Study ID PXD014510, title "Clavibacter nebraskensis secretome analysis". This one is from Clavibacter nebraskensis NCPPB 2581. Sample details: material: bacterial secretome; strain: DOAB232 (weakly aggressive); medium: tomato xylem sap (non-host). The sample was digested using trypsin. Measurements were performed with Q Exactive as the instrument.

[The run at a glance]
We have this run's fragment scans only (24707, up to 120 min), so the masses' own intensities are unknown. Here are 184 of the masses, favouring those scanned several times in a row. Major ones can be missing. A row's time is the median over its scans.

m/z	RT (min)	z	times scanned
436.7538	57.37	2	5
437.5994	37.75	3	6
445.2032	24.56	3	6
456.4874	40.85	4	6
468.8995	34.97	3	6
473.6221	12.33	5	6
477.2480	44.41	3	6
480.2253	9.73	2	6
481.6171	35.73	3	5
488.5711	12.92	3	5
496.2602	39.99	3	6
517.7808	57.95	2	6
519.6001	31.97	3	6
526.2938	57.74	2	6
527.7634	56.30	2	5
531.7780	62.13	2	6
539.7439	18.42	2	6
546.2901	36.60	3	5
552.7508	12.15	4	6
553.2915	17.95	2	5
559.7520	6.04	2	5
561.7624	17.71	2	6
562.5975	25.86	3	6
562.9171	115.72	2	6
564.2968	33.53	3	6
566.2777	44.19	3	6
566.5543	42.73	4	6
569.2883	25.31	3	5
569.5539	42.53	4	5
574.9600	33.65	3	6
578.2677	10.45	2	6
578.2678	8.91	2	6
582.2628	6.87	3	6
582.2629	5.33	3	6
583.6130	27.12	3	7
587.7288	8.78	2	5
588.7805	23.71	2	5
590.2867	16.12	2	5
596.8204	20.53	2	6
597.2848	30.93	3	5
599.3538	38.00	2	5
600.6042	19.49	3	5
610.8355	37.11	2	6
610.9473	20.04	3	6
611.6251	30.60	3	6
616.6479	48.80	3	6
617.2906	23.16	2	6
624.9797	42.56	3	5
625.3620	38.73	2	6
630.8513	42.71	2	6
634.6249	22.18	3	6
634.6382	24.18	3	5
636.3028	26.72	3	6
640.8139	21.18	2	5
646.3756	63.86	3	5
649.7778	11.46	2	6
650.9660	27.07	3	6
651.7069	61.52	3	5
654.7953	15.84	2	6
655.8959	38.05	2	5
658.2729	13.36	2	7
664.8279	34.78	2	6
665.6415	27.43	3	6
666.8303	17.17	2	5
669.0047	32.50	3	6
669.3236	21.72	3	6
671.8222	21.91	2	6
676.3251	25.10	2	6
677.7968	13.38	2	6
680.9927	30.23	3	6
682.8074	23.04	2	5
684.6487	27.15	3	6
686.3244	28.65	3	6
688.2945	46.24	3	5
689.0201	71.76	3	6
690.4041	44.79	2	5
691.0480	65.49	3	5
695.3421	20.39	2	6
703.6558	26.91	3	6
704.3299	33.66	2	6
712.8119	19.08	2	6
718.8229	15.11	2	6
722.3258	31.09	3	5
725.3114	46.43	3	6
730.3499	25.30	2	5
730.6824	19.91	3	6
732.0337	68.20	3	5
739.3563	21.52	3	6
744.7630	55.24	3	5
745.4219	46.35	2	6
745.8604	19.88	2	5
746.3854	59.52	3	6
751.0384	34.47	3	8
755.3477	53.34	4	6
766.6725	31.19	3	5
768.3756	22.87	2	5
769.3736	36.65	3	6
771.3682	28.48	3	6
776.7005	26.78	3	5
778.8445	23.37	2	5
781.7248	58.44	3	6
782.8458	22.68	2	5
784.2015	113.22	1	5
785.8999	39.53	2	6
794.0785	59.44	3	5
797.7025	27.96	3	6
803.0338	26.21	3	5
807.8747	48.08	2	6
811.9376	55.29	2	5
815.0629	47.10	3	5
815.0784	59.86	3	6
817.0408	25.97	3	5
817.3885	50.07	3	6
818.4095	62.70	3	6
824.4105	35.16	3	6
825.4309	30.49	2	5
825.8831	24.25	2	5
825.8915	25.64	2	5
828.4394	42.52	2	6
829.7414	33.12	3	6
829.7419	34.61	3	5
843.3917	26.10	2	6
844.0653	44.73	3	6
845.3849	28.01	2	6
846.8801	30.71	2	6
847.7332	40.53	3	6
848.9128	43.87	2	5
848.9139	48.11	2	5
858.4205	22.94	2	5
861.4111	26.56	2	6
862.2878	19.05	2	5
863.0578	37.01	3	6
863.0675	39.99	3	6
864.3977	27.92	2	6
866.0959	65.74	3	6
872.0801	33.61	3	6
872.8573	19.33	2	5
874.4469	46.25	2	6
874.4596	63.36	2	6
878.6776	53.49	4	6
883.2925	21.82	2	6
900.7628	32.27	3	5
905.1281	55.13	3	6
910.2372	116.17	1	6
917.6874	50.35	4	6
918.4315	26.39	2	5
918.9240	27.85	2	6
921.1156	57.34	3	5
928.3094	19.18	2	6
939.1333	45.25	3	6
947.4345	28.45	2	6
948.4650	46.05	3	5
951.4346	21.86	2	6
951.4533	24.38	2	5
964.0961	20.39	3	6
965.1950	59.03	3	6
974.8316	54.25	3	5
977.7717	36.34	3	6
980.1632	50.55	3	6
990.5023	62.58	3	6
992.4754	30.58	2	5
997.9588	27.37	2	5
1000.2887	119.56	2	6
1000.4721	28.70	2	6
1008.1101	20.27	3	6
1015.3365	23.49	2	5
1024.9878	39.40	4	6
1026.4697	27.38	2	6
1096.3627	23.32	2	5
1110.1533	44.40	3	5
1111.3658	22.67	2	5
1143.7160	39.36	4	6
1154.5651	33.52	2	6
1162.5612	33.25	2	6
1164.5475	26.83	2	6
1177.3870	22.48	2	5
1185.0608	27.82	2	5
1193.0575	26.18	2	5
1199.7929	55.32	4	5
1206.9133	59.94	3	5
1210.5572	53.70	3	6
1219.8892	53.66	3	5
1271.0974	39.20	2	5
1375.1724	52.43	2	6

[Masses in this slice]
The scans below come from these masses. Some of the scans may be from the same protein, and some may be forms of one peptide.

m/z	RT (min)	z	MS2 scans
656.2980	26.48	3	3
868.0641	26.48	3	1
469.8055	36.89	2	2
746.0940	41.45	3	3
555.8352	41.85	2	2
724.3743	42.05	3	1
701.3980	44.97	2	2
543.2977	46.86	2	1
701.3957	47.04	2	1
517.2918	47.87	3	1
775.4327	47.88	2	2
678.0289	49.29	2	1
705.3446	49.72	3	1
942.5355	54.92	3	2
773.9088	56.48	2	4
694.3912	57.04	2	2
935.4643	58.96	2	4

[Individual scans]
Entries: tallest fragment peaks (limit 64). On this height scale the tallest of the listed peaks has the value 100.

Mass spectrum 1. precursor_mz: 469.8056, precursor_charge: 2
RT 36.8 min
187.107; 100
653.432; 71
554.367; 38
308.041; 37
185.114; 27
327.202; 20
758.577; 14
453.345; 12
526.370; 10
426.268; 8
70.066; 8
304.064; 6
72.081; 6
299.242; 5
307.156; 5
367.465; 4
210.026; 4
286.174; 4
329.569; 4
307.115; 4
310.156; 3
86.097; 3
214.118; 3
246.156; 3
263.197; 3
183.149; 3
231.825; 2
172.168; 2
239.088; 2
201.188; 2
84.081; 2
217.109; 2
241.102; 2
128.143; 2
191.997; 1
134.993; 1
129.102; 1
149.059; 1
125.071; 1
Peak labels:
  70.066 Imm-P
  72.081 Imm-V
  84.081 Imm-K-17
  86.097 Imm-L/I
  187.107 y2
  214.118 VN internal
  286.174 y3
  299.242 a3
  327.202 VNI internal
  426.268 VVNI internal
  526.370 a5
  554.367 b5
  653.432 b6
Best candidate: KVVNIVVPA
ID confidence: 80%
Other candidates: something unlisted, probability 20%

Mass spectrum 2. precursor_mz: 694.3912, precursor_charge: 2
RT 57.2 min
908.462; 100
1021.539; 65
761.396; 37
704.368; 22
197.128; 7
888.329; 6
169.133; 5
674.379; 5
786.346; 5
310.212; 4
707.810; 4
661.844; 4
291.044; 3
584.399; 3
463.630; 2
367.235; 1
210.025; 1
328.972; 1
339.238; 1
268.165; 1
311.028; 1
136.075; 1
Peak labels:
  169.133 PV-28 internal
  197.128 PV internal
  268.165 b3
  310.212 IPV internal
  339.238 a4
  367.235 b4
  704.368 y6
  761.396 y7
  908.462 y8
  1021.539 y9
Best candidate: GIPVIFGPMITSR
ID confidence: 90%

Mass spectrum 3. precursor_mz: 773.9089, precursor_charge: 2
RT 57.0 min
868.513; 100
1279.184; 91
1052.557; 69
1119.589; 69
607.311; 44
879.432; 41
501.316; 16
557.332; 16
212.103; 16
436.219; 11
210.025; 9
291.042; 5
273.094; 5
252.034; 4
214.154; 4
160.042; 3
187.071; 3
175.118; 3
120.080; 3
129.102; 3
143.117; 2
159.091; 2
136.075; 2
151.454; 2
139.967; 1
Peak labels: no ion series assigned
Best candidate: unknown

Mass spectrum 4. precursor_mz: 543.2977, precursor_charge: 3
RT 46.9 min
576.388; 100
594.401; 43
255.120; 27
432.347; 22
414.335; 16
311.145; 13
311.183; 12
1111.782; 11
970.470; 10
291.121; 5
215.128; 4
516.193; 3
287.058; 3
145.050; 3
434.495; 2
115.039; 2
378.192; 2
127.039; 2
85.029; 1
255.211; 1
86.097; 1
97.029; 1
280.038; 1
Peak labels: no ion series assigned
Best candidate: unknown

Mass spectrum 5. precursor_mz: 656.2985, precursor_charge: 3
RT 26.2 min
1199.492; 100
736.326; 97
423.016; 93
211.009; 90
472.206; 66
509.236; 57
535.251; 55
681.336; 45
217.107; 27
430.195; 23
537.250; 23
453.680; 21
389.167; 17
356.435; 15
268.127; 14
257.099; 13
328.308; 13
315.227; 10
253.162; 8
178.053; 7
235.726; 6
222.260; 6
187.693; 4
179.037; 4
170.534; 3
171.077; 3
Peak labels: no ion series assigned
Best candidate: no reliable match

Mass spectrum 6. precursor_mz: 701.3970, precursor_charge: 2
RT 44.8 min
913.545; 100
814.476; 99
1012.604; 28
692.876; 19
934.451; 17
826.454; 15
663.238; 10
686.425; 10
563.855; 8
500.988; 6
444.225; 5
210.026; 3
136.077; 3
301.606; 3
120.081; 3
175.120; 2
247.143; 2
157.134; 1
Peak labels:
  120.081 Imm-F
  175.120 y1
  686.425 y6
  692.876 precursor-17^2
  814.476 y8
  913.545 y9
  1012.604 y10
Best candidate: FGGQVVGAGEIIVR
ID confidence: 90%

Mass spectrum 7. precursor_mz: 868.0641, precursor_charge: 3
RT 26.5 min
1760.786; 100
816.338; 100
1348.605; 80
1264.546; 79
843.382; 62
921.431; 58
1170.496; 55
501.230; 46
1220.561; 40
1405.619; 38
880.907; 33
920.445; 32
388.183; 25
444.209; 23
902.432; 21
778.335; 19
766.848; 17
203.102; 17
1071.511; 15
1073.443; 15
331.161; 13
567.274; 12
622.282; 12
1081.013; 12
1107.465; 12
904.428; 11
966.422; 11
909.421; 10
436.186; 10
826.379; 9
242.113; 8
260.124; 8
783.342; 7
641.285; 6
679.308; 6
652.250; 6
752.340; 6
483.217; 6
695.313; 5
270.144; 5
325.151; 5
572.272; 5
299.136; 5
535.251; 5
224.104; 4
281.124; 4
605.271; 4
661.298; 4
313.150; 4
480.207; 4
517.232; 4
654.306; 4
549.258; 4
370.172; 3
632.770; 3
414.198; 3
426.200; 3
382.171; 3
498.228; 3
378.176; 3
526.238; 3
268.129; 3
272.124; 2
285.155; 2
Peak labels: no ion series assigned
Best candidate: unknown

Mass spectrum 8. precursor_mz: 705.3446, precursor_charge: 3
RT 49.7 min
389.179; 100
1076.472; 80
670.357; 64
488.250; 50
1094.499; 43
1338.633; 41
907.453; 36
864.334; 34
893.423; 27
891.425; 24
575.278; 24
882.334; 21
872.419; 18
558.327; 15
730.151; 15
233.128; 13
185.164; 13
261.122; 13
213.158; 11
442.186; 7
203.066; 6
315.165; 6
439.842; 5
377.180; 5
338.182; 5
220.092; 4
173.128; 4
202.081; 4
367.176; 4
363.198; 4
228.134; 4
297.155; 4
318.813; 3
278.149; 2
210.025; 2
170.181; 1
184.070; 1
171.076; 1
Peak labels: no ion series assigned
Best candidate: no reliable match

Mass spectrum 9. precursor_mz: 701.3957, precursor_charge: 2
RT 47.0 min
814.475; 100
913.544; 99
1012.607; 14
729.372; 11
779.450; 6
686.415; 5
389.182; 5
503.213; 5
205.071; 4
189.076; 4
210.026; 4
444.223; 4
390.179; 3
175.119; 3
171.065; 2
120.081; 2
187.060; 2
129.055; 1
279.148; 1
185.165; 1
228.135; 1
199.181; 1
Same precursor as scan 6, but 2 min later. Recurring here: that scan's y1, y6, y8, y9 and y10.
Peak labels:
  120.081 Imm-F
  175.119 y1
  228.135 QV internal
  390.179 b4
  686.415 y6
  814.475 y8
  913.544 y9
  1012.607 y10
Best candidate: FGGQVVGAGEIIVR
ID confidence: 90%

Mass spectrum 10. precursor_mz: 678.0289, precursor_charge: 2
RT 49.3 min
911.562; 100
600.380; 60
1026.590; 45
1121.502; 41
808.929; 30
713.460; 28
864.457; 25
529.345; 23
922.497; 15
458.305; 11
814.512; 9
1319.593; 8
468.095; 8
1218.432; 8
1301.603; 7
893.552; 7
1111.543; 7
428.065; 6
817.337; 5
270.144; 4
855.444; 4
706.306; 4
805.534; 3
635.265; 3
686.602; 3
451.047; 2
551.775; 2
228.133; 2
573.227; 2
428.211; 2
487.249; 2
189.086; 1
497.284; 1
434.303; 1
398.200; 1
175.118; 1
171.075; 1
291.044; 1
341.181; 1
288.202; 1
Peak labels: no ion series assigned
Best candidate: none found
A peptide near this m/z would explain some peaks: STVQAEFDKDPTIAAGLLR/3 at m/z 678.03, with y1 175.118, b2 189.086, y2 288.202, y4 458.305, b5 487.249, y5 529.345, y6 600.380, y8 814.512, y9 911.562, y10 1026.590

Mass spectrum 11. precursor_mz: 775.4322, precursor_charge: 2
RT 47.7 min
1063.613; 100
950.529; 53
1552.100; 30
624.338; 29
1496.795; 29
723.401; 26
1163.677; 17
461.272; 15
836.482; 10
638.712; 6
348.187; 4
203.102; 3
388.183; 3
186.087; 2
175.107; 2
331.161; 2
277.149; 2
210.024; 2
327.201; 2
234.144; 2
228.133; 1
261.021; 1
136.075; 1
Peak labels:
  136.075 Imm-Y
  175.107 a2
  186.087 GQ internal
  203.102 b2
  228.133 QV internal
  234.144 y2
  327.201 VLN internal
  331.161 y3-17
  348.187 y3
  388.183 b4
  461.272 y4
  624.338 y5
  723.401 y6
  836.482 y7
  950.529 y8
  1063.613 y9
Best candidate: TTGQVLNIVYLNSK
ID confidence: 99%

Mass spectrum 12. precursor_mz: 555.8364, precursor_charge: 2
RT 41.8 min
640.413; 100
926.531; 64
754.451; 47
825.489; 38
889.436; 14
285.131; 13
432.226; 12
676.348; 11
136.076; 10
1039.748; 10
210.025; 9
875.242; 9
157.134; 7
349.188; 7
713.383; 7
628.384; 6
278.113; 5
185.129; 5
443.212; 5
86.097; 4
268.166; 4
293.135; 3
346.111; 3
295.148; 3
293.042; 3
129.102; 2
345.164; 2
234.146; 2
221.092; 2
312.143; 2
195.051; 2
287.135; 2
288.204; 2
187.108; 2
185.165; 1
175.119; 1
Peak labels:
  86.097 Imm-L/I
  157.134 a2
  175.119 y1
  185.129 b2
  268.166 b3-18
  287.135 TAN internal
  288.204 y2
  640.413 y6
  754.451 y7
  825.489 y8
  926.531 y9
Best candidate: AITANPAAILR
ID confidence: 99%

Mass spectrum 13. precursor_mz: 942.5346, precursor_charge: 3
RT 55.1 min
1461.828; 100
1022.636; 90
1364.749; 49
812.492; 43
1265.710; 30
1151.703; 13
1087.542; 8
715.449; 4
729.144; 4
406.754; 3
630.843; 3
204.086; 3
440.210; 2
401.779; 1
Peak labels:
  406.754 y8^2
  715.449 y7
  812.492 y8
  1022.636 y10
  1265.710 b14
  1364.749 b15
  1461.828 b16
Best candidate: ASATTVTAIVGGHVVPVDGAPIPGGTVLLR
ID confidence: 60%
Other candidates: something unlisted, probability 40%

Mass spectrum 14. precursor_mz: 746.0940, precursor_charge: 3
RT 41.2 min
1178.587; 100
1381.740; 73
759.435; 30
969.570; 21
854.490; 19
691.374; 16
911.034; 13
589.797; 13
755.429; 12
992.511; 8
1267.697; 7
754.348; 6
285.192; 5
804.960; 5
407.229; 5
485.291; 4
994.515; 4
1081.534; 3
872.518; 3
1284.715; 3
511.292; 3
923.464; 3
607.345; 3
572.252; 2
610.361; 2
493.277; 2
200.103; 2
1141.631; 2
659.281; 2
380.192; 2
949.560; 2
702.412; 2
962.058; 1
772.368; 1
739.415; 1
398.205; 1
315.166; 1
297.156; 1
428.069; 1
Peak labels:
  297.156 b4-18
  315.166 b4
  398.205 b5-18
  485.291 y10^2
  511.292 b6-18
  610.361 b7-18
  691.374 y15^2
  702.412 y7
  739.415 b16^2
  755.429 y16^2
  759.435 y8
  804.960 y17^2
  854.490 y18^2
  872.518 y9
  911.034 y19^2
  969.570 y10
  1267.697 b14
  1381.740 y15
Best candidate: GGVTTIVVKPGSGNPIGGQSVAIK
ID confidence: 90%
Likely also present: AAGIPSAC[+57.0215]GVSIPYK/2 at m/z 745.89, with b3 200.103, y3 407.229, y5 607.345, y8 923.464, y10 1081.534, y11 1178.587

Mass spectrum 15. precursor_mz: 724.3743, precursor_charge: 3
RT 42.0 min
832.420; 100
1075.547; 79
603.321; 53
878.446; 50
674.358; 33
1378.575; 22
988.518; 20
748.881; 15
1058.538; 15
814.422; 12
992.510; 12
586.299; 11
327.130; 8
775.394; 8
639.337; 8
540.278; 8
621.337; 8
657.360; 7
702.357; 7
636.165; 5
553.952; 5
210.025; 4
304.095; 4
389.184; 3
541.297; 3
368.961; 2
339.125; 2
Peak labels:
  327.130 PND internal
  540.278 b7-18
  586.299 y7-17
  603.321 y7
  657.360 b8
  674.358 y8
  748.881 y17-18^2
  814.422 y10-18
  832.420 y10
  988.518 y12
  1075.547 y13
Best candidate: ASTGAGLVPNDISGVGTAGGVTGGR
ID confidence: 90%

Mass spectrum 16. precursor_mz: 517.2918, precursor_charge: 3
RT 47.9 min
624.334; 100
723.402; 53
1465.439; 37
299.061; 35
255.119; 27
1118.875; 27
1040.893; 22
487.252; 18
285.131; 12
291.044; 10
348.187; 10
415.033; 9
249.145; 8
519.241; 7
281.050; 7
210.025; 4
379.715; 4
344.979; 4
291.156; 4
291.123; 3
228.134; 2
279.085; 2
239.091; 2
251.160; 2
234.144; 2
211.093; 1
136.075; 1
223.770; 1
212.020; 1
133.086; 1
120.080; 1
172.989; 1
Same neutral mass as scan 11, in a different charge state and at about the same time. Recurring here: scan 11's y2, y3, y5 and y6.
Peak labels:
  136.075 Imm-Y
  228.134 QV internal
  234.144 y2
  348.187 y3
  487.252 b5
  624.334 y5
  723.402 y6
Best candidate: TTGQVLNIVYLNSK
ID confidence: 90%

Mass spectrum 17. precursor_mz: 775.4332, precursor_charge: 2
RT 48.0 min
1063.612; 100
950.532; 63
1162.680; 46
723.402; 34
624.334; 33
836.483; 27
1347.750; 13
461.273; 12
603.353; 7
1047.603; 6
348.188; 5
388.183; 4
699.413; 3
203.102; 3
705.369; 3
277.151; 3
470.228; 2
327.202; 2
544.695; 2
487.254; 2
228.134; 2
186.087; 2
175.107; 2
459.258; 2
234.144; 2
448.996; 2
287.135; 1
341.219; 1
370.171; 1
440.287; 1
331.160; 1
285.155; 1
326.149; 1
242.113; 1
Same neutral mass as scan 16, in a different charge state and at about the same time. Recurring here: scan 16's b5, y2, y3, y5 and y6.
Peak labels:
  175.107 a2
  186.087 GQ internal
  203.102 b2
  228.134 QV internal
  234.144 y2
  242.113 b3-18
  285.155 GQV internal
  287.135 TGQ internal
  327.202 VLN internal
  331.160 y3-17
  341.219 QVL internal
  348.188 y3
  370.171 b4-18
  388.183 b4
  440.287 VLNI internal
  459.258 a5
  461.273 y4
  470.228 b5-17
  487.254 b5
  624.334 y5
  723.402 y6
  836.483 y7
  950.532 y8
  1063.612 y9
  1162.680 y10
  1347.750 y12
Best candidate: TTGQVLNIVYLNSK
ID confidence: 99%

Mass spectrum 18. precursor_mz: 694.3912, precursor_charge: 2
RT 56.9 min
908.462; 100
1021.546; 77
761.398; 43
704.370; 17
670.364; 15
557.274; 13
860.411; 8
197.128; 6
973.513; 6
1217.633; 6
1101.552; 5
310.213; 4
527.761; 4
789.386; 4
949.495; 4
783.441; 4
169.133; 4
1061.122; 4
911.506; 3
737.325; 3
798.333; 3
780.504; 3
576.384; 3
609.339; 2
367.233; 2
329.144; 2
The same precursor as scan 2 and at about the same time. Recurring here: scan 2's b4, y6, y7, y8 and y9.
Peak labels:
  169.133 PV-28 internal
  197.128 PV internal
  310.213 IPV internal
  367.233 b4
  609.339 y11^2
  704.370 y6
  761.398 y7
  908.462 y8
  1021.546 y9
Best candidate: GIPVIFGPMITSR
ID confidence: 90%

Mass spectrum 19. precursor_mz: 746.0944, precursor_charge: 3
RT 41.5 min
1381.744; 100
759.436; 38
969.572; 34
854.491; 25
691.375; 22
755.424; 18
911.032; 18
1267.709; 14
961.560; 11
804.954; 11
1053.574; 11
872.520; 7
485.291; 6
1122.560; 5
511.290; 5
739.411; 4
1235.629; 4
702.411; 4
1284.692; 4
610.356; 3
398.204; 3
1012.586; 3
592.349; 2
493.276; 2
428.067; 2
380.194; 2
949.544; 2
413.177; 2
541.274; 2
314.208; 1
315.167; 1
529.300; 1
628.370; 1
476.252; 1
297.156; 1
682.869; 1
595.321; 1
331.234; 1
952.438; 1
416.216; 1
Same precursor as scan 14 and at about the same time. Shared peaks include scan 14's y10, y10^2, y15, y15^2, y16^2, y17^2, y18^2 and y19^2.
Peak labels:
  297.156 b4-18
  314.208 y3-17
  315.167 b4
  331.234 y3
  398.204 b5-18
  413.177 PGSGN internal
  416.216 b5
  485.291 y10^2
  511.290 b6-18
  529.300 b6
  610.356 b7-18
  628.370 b7
  691.375 y15^2
  702.411 y7
  755.424 y16^2
  759.436 y8
  804.954 y17^2
  854.491 y18^2
  872.520 y9
  911.032 y19^2
  961.560 y20^2
  969.572 y10
  1267.709 b14
  1284.692 y14
  1381.744 y15
Best candidate: GGVTTIVVKPGSGNPIGGQSVAIK
ID confidence: 99%

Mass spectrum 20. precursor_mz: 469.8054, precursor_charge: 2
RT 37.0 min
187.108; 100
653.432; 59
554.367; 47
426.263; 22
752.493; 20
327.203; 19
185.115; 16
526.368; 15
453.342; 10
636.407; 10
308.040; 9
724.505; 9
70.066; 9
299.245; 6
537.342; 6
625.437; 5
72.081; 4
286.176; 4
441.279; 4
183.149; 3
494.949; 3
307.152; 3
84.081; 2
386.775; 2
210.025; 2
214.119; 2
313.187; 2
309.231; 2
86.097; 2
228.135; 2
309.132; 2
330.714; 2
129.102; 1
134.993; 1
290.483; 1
Peak labels:
  70.066 Imm-P
  72.081 Imm-V
  84.081 Imm-K-17
  86.097 Imm-L/I
  187.108 y2
  214.119 VN internal
  228.135 NI internal
  286.176 y3
  299.245 a3
  309.231 b3-18
  313.187 VVN internal
  327.203 VNI internal
  441.279 b4
  526.368 a5
  537.342 b5-17
  554.367 b5
  625.437 a6
  636.407 b6-17
  653.432 b6
  724.505 a7
  752.493 b7
Best candidate: KVVNIVVPA
ID confidence: 98%

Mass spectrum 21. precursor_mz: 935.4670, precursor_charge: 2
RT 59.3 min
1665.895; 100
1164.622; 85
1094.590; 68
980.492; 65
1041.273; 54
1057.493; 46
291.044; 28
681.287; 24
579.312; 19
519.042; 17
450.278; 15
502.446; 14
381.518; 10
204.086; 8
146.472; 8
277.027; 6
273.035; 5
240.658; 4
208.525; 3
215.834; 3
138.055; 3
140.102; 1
Peak labels:
  450.278 y4
  579.312 y5
  980.492 y10
  1164.622 y12
Best candidate: GGDDTLFALSAGSVEFGVK
ID confidence: 60%
Other candidates: something unlisted, probability 40%

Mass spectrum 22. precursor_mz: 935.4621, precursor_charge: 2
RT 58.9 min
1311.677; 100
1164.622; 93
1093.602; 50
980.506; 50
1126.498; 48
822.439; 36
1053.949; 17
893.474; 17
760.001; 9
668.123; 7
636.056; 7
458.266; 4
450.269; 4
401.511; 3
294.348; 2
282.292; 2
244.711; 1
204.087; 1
Peak labels:
  450.269 y4
  822.439 y8
  893.474 y9
  980.506 y10
  1093.602 y11
  1164.622 y12
  1311.677 y13
Best candidate: GGDDTLFALSAGSVEFGVK
ID confidence: 90%

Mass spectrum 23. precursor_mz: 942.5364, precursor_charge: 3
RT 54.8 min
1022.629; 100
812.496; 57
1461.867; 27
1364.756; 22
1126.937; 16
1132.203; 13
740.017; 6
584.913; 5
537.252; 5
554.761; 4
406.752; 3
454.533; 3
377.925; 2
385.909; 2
Peak labels:
  406.752 y8^2
  812.496 y8
  1022.629 y10
  1364.756 b15
  1461.867 y15
Best candidate: ASATTVTAIVGGHVVPVDGAPIPGGTVLLR
ID confidence: 60%
Other candidates: something unlisted, probability 40%

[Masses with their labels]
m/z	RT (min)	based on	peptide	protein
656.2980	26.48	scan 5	not assigned	-
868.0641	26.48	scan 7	not assigned	-
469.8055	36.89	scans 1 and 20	KVVNIVVPA	rpmA
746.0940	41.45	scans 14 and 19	GGVTTIVVKPGSGNPIGGQSVAIK	Amidohydrolase (A0AAI8ZI91)
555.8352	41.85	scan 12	AITANPAAILR	Amidohydrolase (A0AAI8ZI91)
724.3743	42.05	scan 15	ASTGAGLVPNDISGVGTAGGVTGGR	Conserved secreted protein (A0AAI8ZJL2)
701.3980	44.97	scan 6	FGGQVVGAGEIIVR	rpmA
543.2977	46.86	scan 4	not assigned	-
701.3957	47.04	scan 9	FGGQVVGAGEIIVR	rpmA
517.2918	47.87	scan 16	TTGQVLNIVYLNSK	Conserved secreted protein (A0AAI8ZJL2)
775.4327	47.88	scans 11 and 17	TTGQVLNIVYLNSK	Conserved secreted protein (A0AAI8ZJL2)
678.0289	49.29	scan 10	not assigned	-
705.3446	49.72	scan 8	not assigned	-
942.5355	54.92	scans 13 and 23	ASATTVTAIVGGHVVPVDGAPIPGGTVLLR (uncertain)	Amidohydrolase (A0AAI8ZI91), if the peptide is right
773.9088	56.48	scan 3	not assigned	-
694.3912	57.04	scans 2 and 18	GIPVIFGPMITSR	Amidohydrolase (A0AAI8ZI91)
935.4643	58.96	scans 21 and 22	GGDDTLFALSAGSVEFGVK	rpmA

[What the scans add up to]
- Scans 2, 12, 14, 18 and 19: 3 peptides of Amidohydrolase (CMN_01530, A0AAI8ZI91). These scans cover residues 125-148, 281-293 and 350-360 of its 419 residues. Scans 13 and 23 may belong here too.
- Scans 6, 9, 20 and 22: 3 peptides of Large ribosomal subunit protein bL27 (rpmA, A0AAI8ZI78). These scans cover residues 26-39, 54-72 and 76-84 of its 84 residues. Scans 1 and 21 may belong here too.
- Scans 11, 15, 16 and 17: 2 peptides of Conserved secreted protein (CMN_02227, A0AAI8ZJL2). These scans cover residues 83-107 and 278-291 of its 313 residues.